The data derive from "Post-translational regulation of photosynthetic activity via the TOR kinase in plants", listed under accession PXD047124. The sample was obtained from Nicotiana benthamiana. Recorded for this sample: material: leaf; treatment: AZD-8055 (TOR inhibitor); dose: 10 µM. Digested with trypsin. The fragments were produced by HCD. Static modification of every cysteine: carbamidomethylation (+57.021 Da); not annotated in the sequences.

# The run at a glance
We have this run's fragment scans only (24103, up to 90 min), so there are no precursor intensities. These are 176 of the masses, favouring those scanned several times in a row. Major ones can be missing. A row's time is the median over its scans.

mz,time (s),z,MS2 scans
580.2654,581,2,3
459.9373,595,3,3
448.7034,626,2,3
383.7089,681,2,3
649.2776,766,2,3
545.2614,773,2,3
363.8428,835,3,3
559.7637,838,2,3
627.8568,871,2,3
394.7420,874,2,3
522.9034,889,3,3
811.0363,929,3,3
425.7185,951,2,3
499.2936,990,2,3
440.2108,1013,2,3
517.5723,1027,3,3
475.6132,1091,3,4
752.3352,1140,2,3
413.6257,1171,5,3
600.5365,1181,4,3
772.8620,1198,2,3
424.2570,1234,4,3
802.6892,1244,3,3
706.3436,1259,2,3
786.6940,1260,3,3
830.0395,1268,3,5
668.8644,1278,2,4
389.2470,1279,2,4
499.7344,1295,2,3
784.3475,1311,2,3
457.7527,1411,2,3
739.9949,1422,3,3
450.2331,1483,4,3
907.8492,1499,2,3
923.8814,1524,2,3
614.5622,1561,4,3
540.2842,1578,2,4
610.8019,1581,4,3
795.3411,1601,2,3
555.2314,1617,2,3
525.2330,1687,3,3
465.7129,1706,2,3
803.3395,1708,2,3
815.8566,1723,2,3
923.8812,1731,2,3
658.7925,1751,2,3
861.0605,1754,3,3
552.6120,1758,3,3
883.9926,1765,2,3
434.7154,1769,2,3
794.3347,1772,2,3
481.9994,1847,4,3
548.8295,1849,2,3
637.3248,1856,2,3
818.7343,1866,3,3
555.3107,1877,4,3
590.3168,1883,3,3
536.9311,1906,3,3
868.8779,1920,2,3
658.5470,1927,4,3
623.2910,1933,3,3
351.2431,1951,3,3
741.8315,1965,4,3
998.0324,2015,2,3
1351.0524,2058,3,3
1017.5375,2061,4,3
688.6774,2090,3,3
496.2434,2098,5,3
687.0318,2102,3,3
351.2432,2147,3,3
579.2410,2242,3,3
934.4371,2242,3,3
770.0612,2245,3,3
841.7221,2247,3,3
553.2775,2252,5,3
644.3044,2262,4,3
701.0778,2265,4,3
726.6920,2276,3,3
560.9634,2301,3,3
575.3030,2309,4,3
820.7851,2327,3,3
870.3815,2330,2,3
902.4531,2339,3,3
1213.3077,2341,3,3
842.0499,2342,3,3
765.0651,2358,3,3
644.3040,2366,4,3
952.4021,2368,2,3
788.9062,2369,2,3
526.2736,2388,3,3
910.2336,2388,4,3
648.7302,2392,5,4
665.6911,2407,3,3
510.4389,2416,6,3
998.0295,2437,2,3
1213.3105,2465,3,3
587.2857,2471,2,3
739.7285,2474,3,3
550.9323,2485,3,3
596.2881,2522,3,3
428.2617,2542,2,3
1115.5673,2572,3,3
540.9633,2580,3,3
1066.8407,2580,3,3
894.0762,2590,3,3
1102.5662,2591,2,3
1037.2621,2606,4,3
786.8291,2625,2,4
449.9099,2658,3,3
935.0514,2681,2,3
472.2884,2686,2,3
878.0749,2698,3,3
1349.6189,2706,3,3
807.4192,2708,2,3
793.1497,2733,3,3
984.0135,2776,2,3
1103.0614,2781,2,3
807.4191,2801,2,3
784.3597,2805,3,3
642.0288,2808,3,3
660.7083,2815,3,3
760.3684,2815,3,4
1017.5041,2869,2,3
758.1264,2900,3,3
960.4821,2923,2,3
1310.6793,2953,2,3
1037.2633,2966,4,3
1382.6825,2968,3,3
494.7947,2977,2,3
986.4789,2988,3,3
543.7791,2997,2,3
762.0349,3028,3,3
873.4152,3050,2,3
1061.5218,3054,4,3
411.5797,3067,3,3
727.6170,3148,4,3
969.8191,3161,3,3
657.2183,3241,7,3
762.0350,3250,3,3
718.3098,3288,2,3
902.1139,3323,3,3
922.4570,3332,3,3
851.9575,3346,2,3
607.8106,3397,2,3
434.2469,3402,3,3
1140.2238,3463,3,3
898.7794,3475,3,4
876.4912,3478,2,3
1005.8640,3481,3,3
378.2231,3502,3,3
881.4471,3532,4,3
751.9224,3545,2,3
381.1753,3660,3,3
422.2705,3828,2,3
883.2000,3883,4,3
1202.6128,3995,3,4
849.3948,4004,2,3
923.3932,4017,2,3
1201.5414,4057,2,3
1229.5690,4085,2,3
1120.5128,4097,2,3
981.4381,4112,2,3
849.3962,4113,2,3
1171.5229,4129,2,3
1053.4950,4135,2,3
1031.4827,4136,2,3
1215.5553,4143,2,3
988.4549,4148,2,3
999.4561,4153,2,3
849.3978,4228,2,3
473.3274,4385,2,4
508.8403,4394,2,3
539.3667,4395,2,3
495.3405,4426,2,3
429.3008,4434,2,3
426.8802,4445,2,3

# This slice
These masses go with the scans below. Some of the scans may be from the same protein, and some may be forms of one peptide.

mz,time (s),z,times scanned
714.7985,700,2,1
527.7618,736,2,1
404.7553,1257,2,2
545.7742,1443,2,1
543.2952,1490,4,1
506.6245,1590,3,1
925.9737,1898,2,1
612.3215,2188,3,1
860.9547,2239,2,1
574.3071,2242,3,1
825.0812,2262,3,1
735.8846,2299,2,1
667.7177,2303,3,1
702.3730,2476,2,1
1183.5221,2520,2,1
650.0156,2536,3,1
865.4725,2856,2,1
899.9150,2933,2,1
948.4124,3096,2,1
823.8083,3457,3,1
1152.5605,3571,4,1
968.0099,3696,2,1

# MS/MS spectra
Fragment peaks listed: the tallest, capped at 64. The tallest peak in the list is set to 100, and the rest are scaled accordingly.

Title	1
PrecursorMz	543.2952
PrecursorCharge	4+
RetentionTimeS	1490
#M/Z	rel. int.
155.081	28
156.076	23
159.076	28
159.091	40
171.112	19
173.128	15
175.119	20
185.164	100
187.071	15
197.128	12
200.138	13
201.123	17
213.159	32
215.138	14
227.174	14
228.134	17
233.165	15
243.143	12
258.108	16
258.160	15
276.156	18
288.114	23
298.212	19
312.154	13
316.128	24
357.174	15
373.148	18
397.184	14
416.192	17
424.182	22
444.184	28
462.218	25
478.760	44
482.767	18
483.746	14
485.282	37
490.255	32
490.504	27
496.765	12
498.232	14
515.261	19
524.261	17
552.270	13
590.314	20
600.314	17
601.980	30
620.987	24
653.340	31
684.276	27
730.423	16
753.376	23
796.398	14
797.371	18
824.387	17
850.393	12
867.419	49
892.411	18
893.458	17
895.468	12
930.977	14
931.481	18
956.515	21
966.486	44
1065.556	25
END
Fragment annotation:
276.156,y2+ +EK
462.218,y4+ +GE
590.314,y5+ +K
753.376,y6+ +Y
867.419,y7+ +N
966.486,y8+ +V
483.746,y8++
1065.556,y9+ +V
601.980,y16+++
930.977,y17++ +G
620.987,y17+++
653.340,y18+++ +P
490.255,y18++++
213.159,b2+ +VI
496.765,b10++
850.393,y7-NH3+
893.458,y16-H2O++
185.164,a2+
424.182,PGPGD internal
490.504,y18++++ M+1
931.481,y17++ M+1
Sequences that fit:
1. VIPGPGDKPMIVVNYKGEEK (near certain)
Protein: HSP70 (HSP70, A0A1W5XFS7, Nicotiana benthamiana)

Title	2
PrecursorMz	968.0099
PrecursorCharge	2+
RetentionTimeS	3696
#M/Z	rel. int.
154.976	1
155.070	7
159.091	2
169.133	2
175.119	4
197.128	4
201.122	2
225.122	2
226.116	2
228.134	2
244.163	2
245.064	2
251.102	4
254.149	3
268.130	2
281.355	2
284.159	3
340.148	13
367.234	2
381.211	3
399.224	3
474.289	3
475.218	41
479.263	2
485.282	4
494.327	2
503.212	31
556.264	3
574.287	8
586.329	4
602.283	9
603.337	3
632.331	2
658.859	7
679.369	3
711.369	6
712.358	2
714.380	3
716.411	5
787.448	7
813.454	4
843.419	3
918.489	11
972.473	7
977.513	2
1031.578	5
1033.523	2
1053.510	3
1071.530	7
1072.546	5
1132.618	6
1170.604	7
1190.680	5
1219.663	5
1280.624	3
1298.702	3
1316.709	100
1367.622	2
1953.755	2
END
Fragment annotation:
474.289,y4+
603.337,y5+ +E
716.411,y6+ +L
787.448,y7+ +A
918.489,y8+ +M
1031.578,y9+ +I
1132.618,y10+ +T
1219.663,y11+ +S
1316.709,y12+ +P
658.859,y12++
1298.702,y12-H2O+
225.122,b2-NH3+
340.148,b3-NH3+
503.212,b4-NH3+
602.283,b5-NH3+
169.133,VP-CO internal
197.128,VP internal
284.159,VPS internal
399.224,PSTI internal
475.218,DYVP internal
Sequences that fit:
1. QLDYVPSTIMALEEVVK (near certain)
Protein: (S)-2-hydroxy-acid oxidase (LOC104245167, A0A1U7YAR6, Nicotiana sylvestris)

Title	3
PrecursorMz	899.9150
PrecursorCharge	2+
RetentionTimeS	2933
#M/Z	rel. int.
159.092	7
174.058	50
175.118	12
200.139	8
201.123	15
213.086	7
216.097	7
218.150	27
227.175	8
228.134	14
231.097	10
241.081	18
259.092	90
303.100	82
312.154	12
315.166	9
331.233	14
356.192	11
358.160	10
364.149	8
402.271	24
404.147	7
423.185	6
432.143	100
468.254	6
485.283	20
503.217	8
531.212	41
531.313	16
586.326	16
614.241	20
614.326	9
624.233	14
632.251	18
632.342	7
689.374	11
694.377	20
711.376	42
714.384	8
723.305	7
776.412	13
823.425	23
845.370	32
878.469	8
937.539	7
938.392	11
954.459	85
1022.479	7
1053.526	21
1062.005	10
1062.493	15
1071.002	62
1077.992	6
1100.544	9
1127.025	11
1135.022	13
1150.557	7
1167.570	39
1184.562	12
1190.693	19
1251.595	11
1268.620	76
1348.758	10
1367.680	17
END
Fragment annotation:
218.150,y2+ +AK
331.233,y3+ +I
402.271,y4+ +A
531.313,y5+ +E
694.377,y6+ +Y
823.425,y7+ +E
954.459,y8+ +M
1053.526,y9+ +V
1167.570,y10+ +N
1268.620,y11+ +T
1367.680,y12+ +V
174.058,b1+ +(+42.01)-M
303.100,b2+ +E
432.143,b3+ +E
531.212,b4+ +V
845.370,b7+ +TNV
200.139,y2-H2O+
201.123,y2-NH3+
1251.595,y11-NH3+
404.147,a3+
503.217,a4+
216.097,TN internal
231.097,EE-CO internal
241.081,EE-H2O internal
259.092,EE internal
315.166,VTN internal
358.160,EEV internal
364.149,YEA internal
Sequences that fit:
1. (+42.01)-MEEVTNVMEYEAIAK (near certain)
Protein: (S)-2-hydroxy-acid oxidase (LOC104245167, A0A1U7YAR6, Nicotiana sylvestris)

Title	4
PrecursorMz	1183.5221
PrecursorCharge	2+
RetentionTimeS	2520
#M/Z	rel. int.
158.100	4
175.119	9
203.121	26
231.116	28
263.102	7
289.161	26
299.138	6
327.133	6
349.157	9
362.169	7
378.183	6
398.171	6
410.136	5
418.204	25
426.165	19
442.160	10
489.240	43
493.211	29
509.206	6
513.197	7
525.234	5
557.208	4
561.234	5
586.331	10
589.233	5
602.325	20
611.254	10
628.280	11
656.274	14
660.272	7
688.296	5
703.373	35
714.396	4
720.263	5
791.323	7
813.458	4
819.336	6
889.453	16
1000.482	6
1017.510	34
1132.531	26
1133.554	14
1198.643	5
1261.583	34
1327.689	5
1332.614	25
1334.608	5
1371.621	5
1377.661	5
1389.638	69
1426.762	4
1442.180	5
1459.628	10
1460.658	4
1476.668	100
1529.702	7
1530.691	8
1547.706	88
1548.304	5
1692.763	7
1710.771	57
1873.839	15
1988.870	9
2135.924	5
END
Fragment annotation:
175.119,y1+ +R
289.161,y2+ +N
418.204,y3+ +E
489.240,y4+ +A
602.325,y5+ +L
703.373,y6+ +T
889.453,y7+ +W
1017.510,y8+ +Q
1132.531,y9+ +D
1261.583,y10+ +E
1332.614,y11+ +A
1389.638,y12+ +G
1476.668,y13+ +S
1547.706,y14+ +A
1710.771,y15+ +Y
1873.839,y16+ +Y
1988.870,y17+ +D
2135.924,y18+ +F
231.116,b2+ +MV
378.183,b3+ +F
493.211,b4+ +D
656.274,b5+ +Y
819.336,b6+ +Y
1000.482,y8-NH3+
1371.621,y12-H2O+
1529.702,y14-H2O+
1530.691,y14-NH3+
1692.763,y15-H2O+
203.121,a2+
628.280,a5+
263.102,FD internal
299.138,YY-CO internal
327.133,YY internal
362.169,VFD internal
398.171,YYA internal
426.165,FDY internal
442.160,DYY internal
513.197,DYYA internal
525.234,VFDY internal
589.233,FDYY internal
Sequences that fit:
1. MVFDYYASGAEDQWTLAENR (near certain)
Protein: (S)-2-hydroxy-acid oxidase (LOC104245167, A0A1U7YAR6, Nicotiana sylvestris)

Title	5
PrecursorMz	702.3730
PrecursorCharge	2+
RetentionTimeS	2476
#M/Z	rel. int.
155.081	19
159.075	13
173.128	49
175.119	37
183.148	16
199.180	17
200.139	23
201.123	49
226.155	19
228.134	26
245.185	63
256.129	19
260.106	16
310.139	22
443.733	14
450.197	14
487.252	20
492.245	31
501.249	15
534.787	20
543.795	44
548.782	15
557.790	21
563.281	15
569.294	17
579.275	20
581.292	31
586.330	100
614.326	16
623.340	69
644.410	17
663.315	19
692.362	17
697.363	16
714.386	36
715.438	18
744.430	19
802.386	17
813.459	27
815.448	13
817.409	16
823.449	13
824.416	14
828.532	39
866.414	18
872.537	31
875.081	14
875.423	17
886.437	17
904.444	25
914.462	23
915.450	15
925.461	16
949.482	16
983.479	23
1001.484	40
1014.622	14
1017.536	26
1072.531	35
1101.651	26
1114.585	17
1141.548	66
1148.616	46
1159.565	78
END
Fragment annotation:
245.185,y2+ +LL
823.449,y7+
1148.616,y10+ +PDI
623.340,y11++ +P
159.075,b2+ +TG
256.129,b3+ +P
581.292,b6+ +PDI
824.416,b8+ +KD
925.461,b9+ +T
1072.531,b10+ +F
1159.565,b11+ +S
614.326,y11-H2O++
450.197,b5-H2O+
563.281,b6-H2O+
692.362,b7-NH3+
1141.548,b11-H2O+
228.134,a3+
310.139,PPD internal
492.245,KDTF internal
569.294,PDIKD internal
Sequences that fit:
1. TGPPDIKDTFSLL (near certain)
Protein: Serine/arginine-rich splicing factor SC35-like (LOC104213588, A0A1U7VHT6, Nicotiana sylvestris)

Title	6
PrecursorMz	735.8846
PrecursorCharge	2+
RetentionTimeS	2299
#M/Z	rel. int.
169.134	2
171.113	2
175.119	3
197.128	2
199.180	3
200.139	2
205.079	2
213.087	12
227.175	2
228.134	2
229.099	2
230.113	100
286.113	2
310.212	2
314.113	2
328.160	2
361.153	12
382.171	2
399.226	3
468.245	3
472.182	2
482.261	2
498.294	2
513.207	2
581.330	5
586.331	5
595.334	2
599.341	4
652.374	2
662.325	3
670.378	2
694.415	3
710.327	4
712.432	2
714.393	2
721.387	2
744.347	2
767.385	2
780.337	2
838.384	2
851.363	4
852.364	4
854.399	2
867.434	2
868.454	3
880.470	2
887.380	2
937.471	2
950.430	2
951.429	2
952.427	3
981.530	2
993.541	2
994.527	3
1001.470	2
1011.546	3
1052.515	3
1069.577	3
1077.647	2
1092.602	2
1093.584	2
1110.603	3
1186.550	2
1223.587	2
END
Fragment annotation:
230.113,y2+ +PN
361.153,y3+ +M
227.175,b2+ +LL
399.226,b4+ +GD
498.294,b5+ +V
599.341,b6+ +T
712.432,b7+ +I
1011.546,b11+
1110.603,b12+ +V
213.087,y2-NH3+
581.330,b6-H2O+
694.415,b7-H2O+
880.470,b9-NH3+
993.541,b11-H2O+
994.527,b11-NH3+
1092.602,b12-H2O+
1093.584,b12-NH3+
199.180,a2+
171.113,LG internal
229.099,MP internal
328.160,NGGV internal
Sequences that fit:
1. LLGDVTIANGGVMPN (near certain)
Protein: Histone H2A (LOC104249036, A0A1U7YHX2, Nicotiana sylvestris)

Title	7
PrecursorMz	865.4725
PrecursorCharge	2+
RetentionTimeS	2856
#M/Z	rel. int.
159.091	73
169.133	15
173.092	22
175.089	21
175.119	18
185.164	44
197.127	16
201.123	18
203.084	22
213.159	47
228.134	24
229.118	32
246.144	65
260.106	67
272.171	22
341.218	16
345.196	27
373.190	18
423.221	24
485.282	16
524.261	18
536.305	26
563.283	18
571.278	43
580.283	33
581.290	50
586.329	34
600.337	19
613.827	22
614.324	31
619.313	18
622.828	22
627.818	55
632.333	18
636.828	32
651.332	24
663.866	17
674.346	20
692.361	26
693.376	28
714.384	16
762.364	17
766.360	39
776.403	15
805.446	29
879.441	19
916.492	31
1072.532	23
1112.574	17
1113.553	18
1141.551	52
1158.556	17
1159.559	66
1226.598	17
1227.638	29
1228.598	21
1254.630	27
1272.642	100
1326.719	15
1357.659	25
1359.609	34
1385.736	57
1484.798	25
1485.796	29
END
Relative to scan 5, the neutral mass is about 326.20 Da heavier. The peaks in common include that scan's b6+, b10+ and b11+.
Fragment annotation:
246.144,y2+ +LN
581.290,b6+
1072.532,b10+
1159.559,b11+ +S
580.283,b11++
1272.642,b12+ +L
636.828,b12++
1385.736,b13+ +L
693.376,b13++
1484.798,b14+ +V
229.118,y2-NH3+
563.283,b6-H2O+
692.361,b7-NH3+
1141.551,b11-H2O+
571.278,b11-H2O++
1254.630,b12-H2O+
627.818,b12-H2O++
228.134,a3+
423.221,PPDI internal
1485.796,b14+ M+1
Sequences that fit:
1. TGPPDIKDTFSLLVLN (very likely)
Protein: Serine/arginine-rich splicing factor SC35-like (LOC104213588, A0A1U7VHT6, Nicotiana sylvestris)

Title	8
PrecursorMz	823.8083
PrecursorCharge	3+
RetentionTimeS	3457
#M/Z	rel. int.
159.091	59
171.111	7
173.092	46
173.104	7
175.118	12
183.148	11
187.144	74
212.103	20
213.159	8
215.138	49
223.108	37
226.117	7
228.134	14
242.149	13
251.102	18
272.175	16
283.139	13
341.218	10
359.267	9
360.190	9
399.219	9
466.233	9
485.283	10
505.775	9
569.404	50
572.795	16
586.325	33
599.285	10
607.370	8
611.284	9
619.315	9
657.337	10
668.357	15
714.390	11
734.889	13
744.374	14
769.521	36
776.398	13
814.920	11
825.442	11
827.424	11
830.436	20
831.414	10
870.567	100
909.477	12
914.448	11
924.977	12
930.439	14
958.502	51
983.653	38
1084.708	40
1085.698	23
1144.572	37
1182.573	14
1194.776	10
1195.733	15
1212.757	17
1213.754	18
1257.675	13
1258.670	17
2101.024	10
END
Fragment annotation:
359.267,y3+ +LVK
569.404,y5+ +PI
769.521,y7+ +SL
870.567,y8+ +T
983.653,y9+ +I
1084.708,y10+ +T
1212.757,y11+ +Q
215.138,b2+ +TL
830.436,b7+
958.502,b8+ +Q
1144.572,b9+ +W
572.795,b9++
1257.675,b10+ +L
1195.733,y11-NH3+
734.889,b12-H2O++
187.144,a2+
213.159,LV internal
228.134,VQ internal
242.149,LQ internal
159.091,Imm-W
1213.754,y11+ M+1
1258.670,b10+ M+1
Sequences that fit:
1. TLSWKDVQWLQTITSLPILVK (near certain)
Protein: (S)-2-hydroxy-acid oxidase (LOC104245167, A0A1U7YAR6, Nicotiana sylvestris)

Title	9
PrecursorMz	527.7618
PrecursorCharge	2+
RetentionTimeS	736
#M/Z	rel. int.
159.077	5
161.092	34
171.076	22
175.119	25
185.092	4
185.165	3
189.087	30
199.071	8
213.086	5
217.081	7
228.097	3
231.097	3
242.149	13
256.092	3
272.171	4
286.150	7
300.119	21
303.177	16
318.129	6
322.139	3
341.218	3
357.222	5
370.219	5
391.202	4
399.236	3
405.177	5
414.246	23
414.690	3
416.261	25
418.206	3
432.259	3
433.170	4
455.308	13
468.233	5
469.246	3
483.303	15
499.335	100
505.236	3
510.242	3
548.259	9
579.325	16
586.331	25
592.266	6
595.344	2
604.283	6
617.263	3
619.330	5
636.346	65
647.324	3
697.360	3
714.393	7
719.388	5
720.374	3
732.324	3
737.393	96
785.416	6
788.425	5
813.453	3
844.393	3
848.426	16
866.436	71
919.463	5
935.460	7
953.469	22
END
Fragment annotation:
175.119,y1+ +R
303.177,y2+ +Q
416.261,y3+ +I
579.325,y4+ +Y
636.346,y5+ +G
737.393,y6+ +T
866.436,y7+ +E
953.469,y8+ +S
189.087,b2+ +TS
318.129,b3+ +E
286.150,y2-NH3+
399.236,y3-NH3+
719.388,y6-H2O+
720.374,y6-NH3+
848.426,y7-H2O+
935.460,y8-H2O+
468.233,y8-H2O++
171.076,b2-H2O+
300.119,b3-H2O+
161.092,a2+
159.077,TG internal
199.071,SE-H2O internal
213.086,ET-H2O internal
217.081,SE internal
231.097,ET internal
242.149,IQ internal
322.139,TGY internal
Sequences that fit:
1. TSETGYIQR (near certain)
Protein: DNA-directed RNA polymerase subunit (LOC104226138, A0A1U7WNT2, Nicotiana sylvestris)

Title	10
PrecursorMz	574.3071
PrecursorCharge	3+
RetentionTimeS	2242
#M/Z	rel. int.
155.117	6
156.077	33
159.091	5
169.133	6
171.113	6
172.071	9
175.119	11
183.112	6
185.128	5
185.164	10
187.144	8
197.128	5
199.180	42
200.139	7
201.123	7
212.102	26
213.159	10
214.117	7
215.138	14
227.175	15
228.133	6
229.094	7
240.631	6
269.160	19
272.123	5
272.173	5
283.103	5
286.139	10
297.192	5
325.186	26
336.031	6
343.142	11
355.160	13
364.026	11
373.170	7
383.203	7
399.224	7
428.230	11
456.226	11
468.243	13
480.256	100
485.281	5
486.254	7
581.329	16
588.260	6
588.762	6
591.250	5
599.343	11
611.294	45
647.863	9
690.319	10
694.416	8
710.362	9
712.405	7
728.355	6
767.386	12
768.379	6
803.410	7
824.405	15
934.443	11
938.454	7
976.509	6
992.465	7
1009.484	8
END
Relative to scan 6, this peptide measures about 250.14 Da heavier. Shared peaks include scan 6's b2+, b4+ and b6+. Moved by the same mass: scan 6's y2+ to 480.256 (y4+ here), y3+ to 611.294 (y5+ here).
Fragment annotation:
156.077,y1+ +H
269.160,y2+ +I
383.203,y3+ +N
480.256,y4+ +P
240.631,y4++
611.294,y5+ +M
710.362,y6+ +V
767.386,y7+ +G
824.405,y8+ +G
938.454,y9+ +N
1009.484,y10+ +A
227.175,b2+ +LL
399.224,b4+ +GD
599.343,b6+ +VT
992.465,y10-NH3+
581.329,b6-H2O+
694.416,b7-H2O+
199.180,a2+
171.113,LG internal
172.071,NG internal
183.112,VT-H2O internal
185.128,IA internal
187.144,TI-CO internal
197.128,TI-H2O internal
200.139,NI-CO internal
201.123,VT internal
212.102,PN internal
214.117,GGV internal
215.138,TI internal
228.133,NI internal
229.094,NGG internal
272.123,GDV internal
286.139,LGD internal
325.186,PNI internal
343.142,MPN internal
373.170,GDVT internal
456.226,MPNI internal
Sequences that fit:
1. LLGDVTIANGGVMPNIH (near certain)
Protein: Histone H2A (LOC104249036, A0A1U7YHX2, Nicotiana sylvestris)

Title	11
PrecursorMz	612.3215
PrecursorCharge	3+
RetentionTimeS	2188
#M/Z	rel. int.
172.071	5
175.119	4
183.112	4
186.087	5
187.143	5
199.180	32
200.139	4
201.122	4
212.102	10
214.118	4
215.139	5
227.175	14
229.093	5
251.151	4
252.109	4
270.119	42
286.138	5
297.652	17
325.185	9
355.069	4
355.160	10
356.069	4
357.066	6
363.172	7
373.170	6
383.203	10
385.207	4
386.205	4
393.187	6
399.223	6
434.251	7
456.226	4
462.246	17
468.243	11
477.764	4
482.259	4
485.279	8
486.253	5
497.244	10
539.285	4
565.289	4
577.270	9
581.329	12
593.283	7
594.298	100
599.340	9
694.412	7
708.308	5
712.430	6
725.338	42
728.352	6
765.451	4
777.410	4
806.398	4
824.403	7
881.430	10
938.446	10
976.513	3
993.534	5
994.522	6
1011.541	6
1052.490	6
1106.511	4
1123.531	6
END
Against scan 10, the neutral mass is about 114.04 Da heavier. The peaks in common include that scan's b2+, b4+ and b6+. Shifted by that mass, divided by the ion's charge: that scan's y1+ to 270.119 (y2+ here), y2+ to 383.203 (y3+ here), y3+ to 497.244 (y4+ here), y4+ to 594.298 (y5+ here), y4++ to 297.652 (y5++ here).
Fragment annotation:
270.119,y2+ +HN
383.203,y3+ +I
497.244,y4+ +N
594.298,y5+ +P
297.652,y5++
725.338,y6+ +M
363.172,y6++
824.403,y7+ +V
881.430,y8+ +G
938.446,y9+ +G
1052.490,y10+ +N
1123.531,y11+ +A
227.175,b2+ +LL
399.223,b4+ +GD
599.340,b6+ +VT
712.430,b7+ +I
1011.541,b11+
252.109,y2-H2O+
577.270,y5-NH3+
708.308,y6-NH3+
1106.511,y11-NH3+
581.329,b6-H2O+
694.412,b7-H2O+
765.451,b8-H2O+
993.534,b11-H2O+
994.522,b11-NH3+
199.180,a2+
172.071,NG internal
183.112,VT-H2O internal
186.087,AN internal
187.143,TI-CO internal
201.122,VT internal
212.102,PN internal
214.118,GGV internal
215.139,TI internal
229.093,NGG internal
251.151,IH internal
286.138,LGD internal
325.185,PNI internal
373.170,GDVT internal
385.207,LGDV internal
456.226,MPNI internal
462.246,PNIH internal
Sequences that fit:
1. LLGDVTIANGGVMPNIHN (near certain)
Protein: Histone H2A (LOC104249036, A0A1U7YHX2, Nicotiana sylvestris)

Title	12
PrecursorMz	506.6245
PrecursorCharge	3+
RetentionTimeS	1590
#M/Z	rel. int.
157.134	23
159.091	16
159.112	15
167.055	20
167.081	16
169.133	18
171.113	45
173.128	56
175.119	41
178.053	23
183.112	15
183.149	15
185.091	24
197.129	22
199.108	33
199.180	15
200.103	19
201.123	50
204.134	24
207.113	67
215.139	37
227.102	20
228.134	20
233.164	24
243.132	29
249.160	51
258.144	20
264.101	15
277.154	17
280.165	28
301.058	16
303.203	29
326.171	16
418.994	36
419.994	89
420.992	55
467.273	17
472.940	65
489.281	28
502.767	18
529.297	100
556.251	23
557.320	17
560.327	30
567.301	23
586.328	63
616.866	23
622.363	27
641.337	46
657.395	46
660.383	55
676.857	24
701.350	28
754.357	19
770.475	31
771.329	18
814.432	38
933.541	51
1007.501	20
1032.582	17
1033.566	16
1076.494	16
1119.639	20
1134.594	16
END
Fragment annotation:
204.134,y2+ +GK
303.203,y3+ +V
529.297,y5+ +PE
657.395,y6+ +K
770.475,y7+ +L
933.541,y8+ +Y
467.273,y8++
1119.639,y10+ +SV
560.327,y10++
616.866,y11++ +L
660.383,y12++ +S
472.940,y13+++ +P
199.108,b2+ +TP
171.113,a2+
258.144,a3+
326.171,PEV internal
Sequences that fit:
1. TPSLSVYLKPEVGK (near certain)
Protein: DNA-directed RNA polymerase subunit (LOC104226138, A0A1U7WNT2, Nicotiana sylvestris)

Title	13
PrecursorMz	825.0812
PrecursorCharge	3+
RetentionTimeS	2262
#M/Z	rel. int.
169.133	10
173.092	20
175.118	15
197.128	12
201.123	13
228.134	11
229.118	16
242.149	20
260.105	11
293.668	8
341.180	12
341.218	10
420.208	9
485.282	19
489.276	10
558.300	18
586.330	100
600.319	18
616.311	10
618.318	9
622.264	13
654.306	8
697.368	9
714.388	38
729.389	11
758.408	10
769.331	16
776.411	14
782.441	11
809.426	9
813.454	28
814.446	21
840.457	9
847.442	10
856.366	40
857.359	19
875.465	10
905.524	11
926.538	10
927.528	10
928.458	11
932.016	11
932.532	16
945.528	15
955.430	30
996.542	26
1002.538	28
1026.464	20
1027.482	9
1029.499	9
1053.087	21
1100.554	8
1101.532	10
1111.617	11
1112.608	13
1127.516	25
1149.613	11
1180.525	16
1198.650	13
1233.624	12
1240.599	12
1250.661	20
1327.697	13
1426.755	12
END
Fragment annotation:
420.208,y4+
622.264,y6+ +SD
769.331,y7+ +F
856.366,y8+ +S
955.430,y9+ +V
1026.464,y10+ +A
1127.516,y11+ +T
1240.599,y12+ +I
928.458,y17++
242.149,b3+ +GAI
618.318,b6+ +QTF
1233.624,b11+
809.426,b15++
600.319,b6-H2O+
697.368,b7-H2O+
341.180,PDK internal
729.389,PDKFQI internal
Sequences that fit:
1. GAIQTFPDKFQITAVSFSDASDK (very likely)
Protein: U5 small nuclear ribonucleoprotein 40 kDa protein (LOC104237284, A0A1U7XT98, Nicotiana sylvestris)

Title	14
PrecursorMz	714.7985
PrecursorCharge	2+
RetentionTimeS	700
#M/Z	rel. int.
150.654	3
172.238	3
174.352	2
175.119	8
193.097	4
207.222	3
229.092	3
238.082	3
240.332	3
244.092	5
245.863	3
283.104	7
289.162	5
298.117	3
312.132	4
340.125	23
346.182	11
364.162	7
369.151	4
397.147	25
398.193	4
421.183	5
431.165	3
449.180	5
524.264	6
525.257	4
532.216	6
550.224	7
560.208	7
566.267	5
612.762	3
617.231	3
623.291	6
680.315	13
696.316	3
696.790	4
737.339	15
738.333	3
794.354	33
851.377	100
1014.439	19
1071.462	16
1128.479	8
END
Fragment annotation:
175.119,y1+ +R
289.162,y3+ +GG
346.182,y4+ +G
566.267,y6+ +GY
623.291,y7+ +G
680.315,y8+ +G
737.339,y9+ +G
794.354,y10+ +G
851.377,y11+ +G
1014.439,y12+ +Y
1071.462,y13+ +G
1128.479,y14+ +G
244.092,b3+ +EGG
283.104,b4-H2O+
340.125,b5-H2O+
397.147,b6-H2O+
560.208,b7-H2O+
617.231,b8-H2O+
229.092,GGGG internal
Sequences that fit:
1. EGGGGGYGGGGGGYGGGR (near certain)
Protein: Glycine-rich RNA-binding protein-like isoform X1 (LOC104238791, Q40427, Nicotiana sylvestris)

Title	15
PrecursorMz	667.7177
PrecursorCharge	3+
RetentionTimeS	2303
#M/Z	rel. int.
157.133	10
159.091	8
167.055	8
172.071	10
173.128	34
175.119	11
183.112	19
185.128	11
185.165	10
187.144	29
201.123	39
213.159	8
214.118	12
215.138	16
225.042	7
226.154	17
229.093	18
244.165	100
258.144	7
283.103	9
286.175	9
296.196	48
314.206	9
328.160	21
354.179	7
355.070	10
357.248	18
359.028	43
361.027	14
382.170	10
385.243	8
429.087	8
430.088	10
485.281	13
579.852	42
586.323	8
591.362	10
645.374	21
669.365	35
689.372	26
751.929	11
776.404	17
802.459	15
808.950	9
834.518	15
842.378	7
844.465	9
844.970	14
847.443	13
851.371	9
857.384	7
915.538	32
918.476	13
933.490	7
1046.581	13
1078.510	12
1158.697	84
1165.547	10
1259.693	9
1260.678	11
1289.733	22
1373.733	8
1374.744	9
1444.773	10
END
Fragment annotation:
244.165,y2+ +PK
357.248,y3+ +L
834.518,y7+
1158.697,y10+ +PNI
579.852,y10++
1289.733,y11+ +M
645.374,y11++
751.929,y14++ +GGV
808.950,y15++ +N
844.465,y16++ +A
201.123,b2+ +VT
314.206,b3+ +I
385.243,b4+ +A
226.154,y2-H2O+
183.112,b2-H2O+
296.196,b3-H2O+
173.128,a2+
157.133,IA-CO internal
172.071,NG internal
185.128,IA internal
187.144,TI-CO internal
214.118,GGV internal
215.138,TI internal
229.093,NGG internal
286.175,TIA internal
328.160,NGGV internal
689.372,PNIHNL internal
844.970,y16++ M+1
Sequences that fit:
1. VTIANGGVMPNIHNLLLPK (near certain)
Protein: Histone H2A (LOC104249036, A0A1U7YHX2, Nicotiana sylvestris)

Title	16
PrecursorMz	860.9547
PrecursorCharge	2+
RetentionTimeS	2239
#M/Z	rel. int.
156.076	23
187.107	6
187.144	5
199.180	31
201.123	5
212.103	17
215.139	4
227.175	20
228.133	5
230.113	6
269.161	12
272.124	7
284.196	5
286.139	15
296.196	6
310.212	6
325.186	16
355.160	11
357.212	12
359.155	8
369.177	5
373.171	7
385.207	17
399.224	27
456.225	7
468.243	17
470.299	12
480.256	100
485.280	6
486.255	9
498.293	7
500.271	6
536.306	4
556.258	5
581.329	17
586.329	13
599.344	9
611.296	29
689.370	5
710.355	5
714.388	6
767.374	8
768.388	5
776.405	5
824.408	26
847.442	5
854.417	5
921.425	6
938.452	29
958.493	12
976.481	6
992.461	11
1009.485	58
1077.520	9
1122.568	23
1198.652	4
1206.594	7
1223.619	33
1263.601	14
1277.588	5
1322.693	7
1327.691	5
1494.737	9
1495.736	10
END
Same neutral mass as scan 10, at another charge and at about the same time. Shared peaks include scan 10's b6+, y1+, y2+, y4+, y5+, y8+, y9+ and y10+.
Fragment annotation:
156.076,y1+ +H
269.161,y2+ +I
480.256,y4+ +PN
611.296,y5+ +M
824.408,y8+ +GGV
938.452,y9+ +N
1009.485,y10+ +A
1122.568,y11+ +I
1223.619,y12+ +T
1322.693,y13+ +V
1494.737,y15+ +GD
227.175,b2+ +LL
284.196,b3+ +G
399.224,b4+ +D
498.293,b5+ +V
599.344,b6+ +T
921.425,y9-NH3+
992.461,y10-NH3+
1206.594,y12-NH3+
581.329,b6-H2O+
199.180,a2+
470.299,a5+
187.144,TI-CO internal
201.123,VT internal
212.103,PN internal
215.139,TI internal
228.133,NI internal
272.124,GDV internal
286.139,LGD internal
325.186,PNI internal
373.171,GDVT internal
385.207,LGDV internal
456.225,MPNI internal
1495.736,y15+ M+1
Sequences that fit:
1. LLGDVTIANGGVMPNIH (near certain)
Protein: Histone H2A (LOC104249036, A0A1U7YHX2, Nicotiana sylvestris)

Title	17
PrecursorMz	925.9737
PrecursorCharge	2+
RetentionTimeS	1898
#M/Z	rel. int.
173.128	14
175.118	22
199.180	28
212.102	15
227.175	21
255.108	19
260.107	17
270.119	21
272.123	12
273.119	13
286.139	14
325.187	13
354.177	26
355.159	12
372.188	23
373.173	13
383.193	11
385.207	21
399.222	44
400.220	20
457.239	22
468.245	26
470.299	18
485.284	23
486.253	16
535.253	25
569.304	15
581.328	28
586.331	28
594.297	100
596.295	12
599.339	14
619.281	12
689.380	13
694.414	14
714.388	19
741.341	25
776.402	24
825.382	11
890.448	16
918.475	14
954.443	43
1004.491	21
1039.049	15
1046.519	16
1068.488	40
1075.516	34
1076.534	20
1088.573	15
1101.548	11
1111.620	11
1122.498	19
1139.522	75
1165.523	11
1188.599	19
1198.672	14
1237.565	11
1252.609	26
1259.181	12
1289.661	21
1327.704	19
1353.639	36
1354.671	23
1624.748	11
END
Compared with scan 11, this peptide measures about 15.99 Da heavier. Shared peaks include scan 11's b2+, b4+, b6+, y2+ and y5+. Shifted by that mass: scan 11's y9+ to 954.443, y10+ to 1068.488, y11+ to 1139.522.
Fragment annotation:
270.119,y2+ +HN
594.297,y5+ +PNI
954.443,y9+
1068.488,y10+ +N
1139.522,y11+ +A
1252.609,y12+ +I
227.175,b2+ +LL
399.222,b4+ +GD
599.339,b6+ +VT
776.402,y7-CH4SO+
890.448,y9-CH4SO+
1004.491,y10-CH4SO+
1122.498,y11-NH3+
1289.661,y13-CH4SO+
581.328,b6-H2O+
694.414,b7-H2O+
199.180,a2+
272.123,GDV internal
286.139,LGD internal
325.187,PNI internal
373.173,GDVT internal
385.207,LGDV internal
400.220,TIAN internal
Sequences that fit:
1. LLGDVTIANGGVM(+15.99)PNIHN (near certain)
Protein: Histone H2A (LOC104249036, A0A1U7YHX2, Nicotiana sylvestris)

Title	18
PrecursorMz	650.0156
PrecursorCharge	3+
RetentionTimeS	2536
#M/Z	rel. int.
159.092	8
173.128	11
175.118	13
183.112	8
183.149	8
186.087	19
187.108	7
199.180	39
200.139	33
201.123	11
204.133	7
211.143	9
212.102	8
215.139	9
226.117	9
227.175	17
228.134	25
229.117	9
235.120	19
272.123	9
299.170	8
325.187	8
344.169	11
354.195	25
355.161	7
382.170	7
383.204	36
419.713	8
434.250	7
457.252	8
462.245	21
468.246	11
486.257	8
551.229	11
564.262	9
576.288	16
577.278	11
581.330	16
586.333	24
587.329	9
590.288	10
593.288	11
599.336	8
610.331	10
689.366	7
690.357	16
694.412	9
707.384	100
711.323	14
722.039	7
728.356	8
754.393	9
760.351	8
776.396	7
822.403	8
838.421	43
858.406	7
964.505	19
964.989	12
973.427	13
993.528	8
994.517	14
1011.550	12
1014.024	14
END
Compared with scan 11, the neutral mass is about 113.08 Da heavier. Shared peaks include scan 11's b2+, b6+ and b11+. Moved by the same mass, divided by the ion's charge: scan 11's y2+ to 383.204 (y3+ here), y4+ to 610.331 (y5+ here), y5+ to 707.384 (y6+ here), y5++ to 354.195 (y6++ here), y6+ to 838.421 (y7+ here).
Fragment annotation:
383.204,y3+ +HNL
610.331,y5+ +NI
707.384,y6+ +P
354.195,y6++
838.421,y7+ +M
419.713,y7++
994.517,y9+ +GV
227.175,b2+ +LL
599.336,b6+
1011.550,b11+
228.134,y2-H2O+
229.117,y2-NH3+
690.357,y6-NH3+
581.330,b6-H2O+
694.412,b7-H2O+
993.528,b11-H2O+
199.180,a2+
173.128,VT-CO internal
183.112,VT-H2O internal
186.087,AN internal
201.123,VT internal
212.102,PN internal
215.139,TI internal
272.123,GDV internal
299.170,IAN internal
325.187,PNI internal
462.245,PNIH internal
576.288,PNIHN internal
Sequences that fit:
1. LLGDVTIANGGVMPNIHNL (very likely)
Protein: Histone H2A (LOC104249036, A0A1U7YHX2, Nicotiana sylvestris)

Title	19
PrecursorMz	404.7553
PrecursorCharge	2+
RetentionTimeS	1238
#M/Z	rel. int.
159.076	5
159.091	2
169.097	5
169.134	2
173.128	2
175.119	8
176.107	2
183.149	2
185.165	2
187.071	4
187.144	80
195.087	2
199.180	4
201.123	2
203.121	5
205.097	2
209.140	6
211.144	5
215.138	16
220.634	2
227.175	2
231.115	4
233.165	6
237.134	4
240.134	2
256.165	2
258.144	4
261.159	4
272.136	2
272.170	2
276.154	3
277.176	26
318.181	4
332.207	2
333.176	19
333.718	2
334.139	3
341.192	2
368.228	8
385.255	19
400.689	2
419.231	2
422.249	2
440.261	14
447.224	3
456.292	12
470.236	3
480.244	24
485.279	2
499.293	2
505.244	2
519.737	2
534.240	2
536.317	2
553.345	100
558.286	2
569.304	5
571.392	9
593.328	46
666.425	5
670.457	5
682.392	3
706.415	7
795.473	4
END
Fragment annotation:
385.255,y3+ +PRL
456.292,y4+ +A
553.345,y5+ +P
277.176,y5++
666.425,y6+ +L
333.718,y6++
256.165,b3+ +AAL
368.228,y3-NH3+
536.317,y5-NH3+
422.249,PAPR internal
Sequences that fit:
1. AALPAPRL (likely)
Protein: (S)-2-hydroxy-acid oxidase (LOC104245167, A0A1U7YAR6, Nicotiana sylvestris), if the peptide is right

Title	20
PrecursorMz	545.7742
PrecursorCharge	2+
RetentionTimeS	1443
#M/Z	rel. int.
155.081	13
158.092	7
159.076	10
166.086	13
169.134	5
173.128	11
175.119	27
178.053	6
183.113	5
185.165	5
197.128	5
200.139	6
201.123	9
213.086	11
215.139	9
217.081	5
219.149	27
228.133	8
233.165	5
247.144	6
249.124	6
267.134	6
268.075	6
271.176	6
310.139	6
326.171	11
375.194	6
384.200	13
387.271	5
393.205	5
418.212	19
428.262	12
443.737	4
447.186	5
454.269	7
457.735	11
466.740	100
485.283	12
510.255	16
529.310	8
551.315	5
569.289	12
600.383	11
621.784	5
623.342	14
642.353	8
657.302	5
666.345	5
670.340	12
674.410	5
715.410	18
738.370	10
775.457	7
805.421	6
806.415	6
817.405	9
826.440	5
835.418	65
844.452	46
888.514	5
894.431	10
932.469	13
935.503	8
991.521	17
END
Relative to scan 5, the neutral mass is about 313.20 Da lighter. Shared peaks include that scan's b2+. Moved by the same mass, divided by the ion's charge: scan 5's y7+ to 510.255 (y4+ here), y10+ to 835.418 (y7+ here), y11++ to 466.740 (y8++ here).
Fragment annotation:
166.086,y1+ +F
267.134,y2+ +T
510.255,y4+ +KD
623.342,y5+ +I
738.370,y6+ +D
835.418,y7+ +P
418.212,y7++
932.469,y8+ +P
466.740,y8++
159.076,b2+ +TG
249.124,y2-H2O+
817.405,y7-H2O+
457.735,y8-H2O++
228.133,a3+
155.081,GP internal
213.086,PD internal
217.081,DT internal
310.139,PPD internal
326.171,PDI internal
551.315,PPDIK internal
569.289,PDIKD internal
666.345,PPDIKD internal
670.340,PDIKDT internal
Sequences that fit:
1. TGPPDIKDTF (near certain)
Protein: Serine/arginine-rich splicing factor SC35-like (LOC104213588, A0A1U7VHT6, Nicotiana sylvestris)

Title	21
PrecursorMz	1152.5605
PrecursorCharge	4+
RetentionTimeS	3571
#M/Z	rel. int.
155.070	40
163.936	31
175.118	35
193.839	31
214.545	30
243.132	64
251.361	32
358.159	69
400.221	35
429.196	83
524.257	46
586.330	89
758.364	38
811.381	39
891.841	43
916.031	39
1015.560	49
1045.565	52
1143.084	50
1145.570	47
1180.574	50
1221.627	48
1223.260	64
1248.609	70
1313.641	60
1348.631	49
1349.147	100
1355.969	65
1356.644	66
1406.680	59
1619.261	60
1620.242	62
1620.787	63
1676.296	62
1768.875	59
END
Fragment annotation:
1015.560,y9+
1248.609,y21++
1348.631,y23++ +AE
1619.261,y28++
1768.875,y30++ +WL
243.132,b2+ +IE
358.159,b3+ +D
429.196,b4+ +A
758.364,b7+ +IES
1355.969,b35+++
811.381,b8-H2O+
400.221,SAIQ internal
Sequences that fit:
1. IEDAIESAIQWLDANQLAESDEFEDKMKELESICNPIIAK at M+1 (likely)
2. IEDAIESAIQWLDAN(+0.98)QLAESDEFEDKMKELESICNPIIAK (long shot)
Protein: HSP70 (HSP70, A0A1W5XFS7, Nicotiana benthamiana)

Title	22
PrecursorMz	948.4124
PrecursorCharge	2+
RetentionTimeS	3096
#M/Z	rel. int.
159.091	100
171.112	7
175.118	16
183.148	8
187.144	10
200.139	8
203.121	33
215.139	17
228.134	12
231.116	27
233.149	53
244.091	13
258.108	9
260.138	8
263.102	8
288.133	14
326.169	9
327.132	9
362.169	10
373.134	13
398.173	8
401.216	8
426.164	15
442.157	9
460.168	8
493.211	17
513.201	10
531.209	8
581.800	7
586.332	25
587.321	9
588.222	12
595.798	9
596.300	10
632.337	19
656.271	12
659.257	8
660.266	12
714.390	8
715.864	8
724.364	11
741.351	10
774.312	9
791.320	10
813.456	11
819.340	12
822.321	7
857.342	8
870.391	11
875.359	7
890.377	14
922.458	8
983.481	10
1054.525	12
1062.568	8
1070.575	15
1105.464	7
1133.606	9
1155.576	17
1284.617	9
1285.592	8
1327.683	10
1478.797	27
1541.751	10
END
Against scan 4, the neutral mass is about 470.22 Da lighter. The peaks in common include that scan's b2+, b4+, b5+ and b6+. Shifted by that mass: scan 4's y6+ to 233.149 (y2+ here).
Fragment annotation:
233.149,y2+ +TL
231.116,b2+ +MV
493.211,b4+ +FD
656.271,b5+ +Y
819.340,b6+ +Y
890.377,b7+ +A
1105.464,b10+ +SGA
215.139,y2-H2O+
401.216,y3-H2O+
203.121,a2+
258.108,GAE internal
362.169,VFD internal
373.134,EDQ internal
398.173,YYA internal
426.164,FDY internal
442.157,DYY internal
513.201,DYYA internal
159.091,Imm-W
Sequences that fit:
1. MVFDYYASGAEDQWTL (very likely)
Protein: (S)-2-hydroxy-acid oxidase (LOC104245167, A0A1U7YAR6, Nicotiana sylvestris)

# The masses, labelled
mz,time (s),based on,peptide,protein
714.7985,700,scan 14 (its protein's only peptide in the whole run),EGGGGGYGGGGGGYGGGR,Glycine-rich RNA-binding protein-like isoform X1 (Q40427) (rests on one peptide)
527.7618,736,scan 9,TSETGYIQR,DNA-directed RNA polymerase subunit (A0A1U7WNT2)
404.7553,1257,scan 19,AALPAPRL (uncertain),"(S)-2-hydroxy-acid oxidase (A0A1U7YAR6), if the peptide is right"
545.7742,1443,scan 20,TGPPDIKDTF,Serine/arginine-rich splicing factor SC35-like (A0A1U7VHT6)
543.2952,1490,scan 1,VIPGPGDKPMIVVNYKGEEK,HSP70
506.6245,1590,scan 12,TPSLSVYLKPEVGK,DNA-directed RNA polymerase subunit (A0A1U7WNT2)
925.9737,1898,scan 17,LLGDVTIANGGVM(+15.99)PNIHN,Histone H2A (A0A1U7YHX2)
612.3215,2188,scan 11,LLGDVTIANGGVMPNIHN,Histone H2A (A0A1U7YHX2)
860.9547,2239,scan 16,LLGDVTIANGGVMPNIH,Histone H2A (A0A1U7YHX2)
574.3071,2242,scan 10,LLGDVTIANGGVMPNIH,Histone H2A (A0A1U7YHX2)
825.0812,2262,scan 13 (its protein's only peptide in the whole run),GAIQTFPDKFQITAVSFSDASDK,U5 small nuclear ribonucleoprotein 40 kDa protein (A0A1U7XT98) (rests on one peptide)
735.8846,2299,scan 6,LLGDVTIANGGVMPN,Histone H2A (A0A1U7YHX2)
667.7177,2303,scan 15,VTIANGGVMPNIHNLLLPK,Histone H2A (A0A1U7YHX2)
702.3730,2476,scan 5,TGPPDIKDTFSLL,Serine/arginine-rich splicing factor SC35-like (A0A1U7VHT6)
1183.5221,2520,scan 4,MVFDYYASGAEDQWTLAENR,(S)-2-hydroxy-acid oxidase (A0A1U7YAR6)
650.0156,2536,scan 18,LLGDVTIANGGVMPNIHNL,Histone H2A (A0A1U7YHX2)
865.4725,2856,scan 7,TGPPDIKDTFSLLVLN,Serine/arginine-rich splicing factor SC35-like (A0A1U7VHT6)
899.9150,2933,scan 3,(+42.01)-MEEVTNVMEYEAIAK,(S)-2-hydroxy-acid oxidase (A0A1U7YAR6)
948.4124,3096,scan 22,MVFDYYASGAEDQWTL,(S)-2-hydroxy-acid oxidase (A0A1U7YAR6)
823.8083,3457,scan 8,TLSWKDVQWLQTITSLPILVK,(S)-2-hydroxy-acid oxidase (A0A1U7YAR6)
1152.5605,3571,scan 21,IEDAIESAIQWLDANQLAESDEFEDKMKELESICNPIIAK at M+1 (uncertain),HSP70
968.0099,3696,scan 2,QLDYVPSTIMALEEVVK,(S)-2-hydroxy-acid oxidase (A0A1U7YAR6)

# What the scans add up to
- Scans 1 and 21: 2 peptides of HSP70 (HSP70, A0A1W5XFS7, Nicotiana benthamiana). These scans cover residues 97-116 and 576-615 of its 649 residues.
- Scans 2, 3, 4, 8 and 22: 5 peptides of (S)-2-hydroxy-acid oxidase (LOC104245167, A0A1U7YAR6, Nicotiana sylvestris). These scans cover residues 1-15, 21-40, 211-231 and 259-275 of its 371 residues. Scan 19 may belong here too.
- Scans 5, 7 and 20: 3 peptides of Serine/arginine-rich splicing factor SC35-like (LOC104213588, A0A1U7VHT6, Nicotiana sylvestris). These scans cover residues 7-22 of its 254 residues.
- Scans 6, 10, 11, 15, 16, 17 and 18: 5 peptides of Histone H2A (LOC104249036, A0A1U7YHX2, Nicotiana sylvestris). These scans cover residues 98-120 of its 133 residues.
- Scans 9 and 12: 2 peptides of DNA-directed RNA polymerase subunit (LOC104226138, A0A1U7WNT2, Nicotiana sylvestris). These scans cover residues 849-857 and 1132-1145 of its 1846 residues.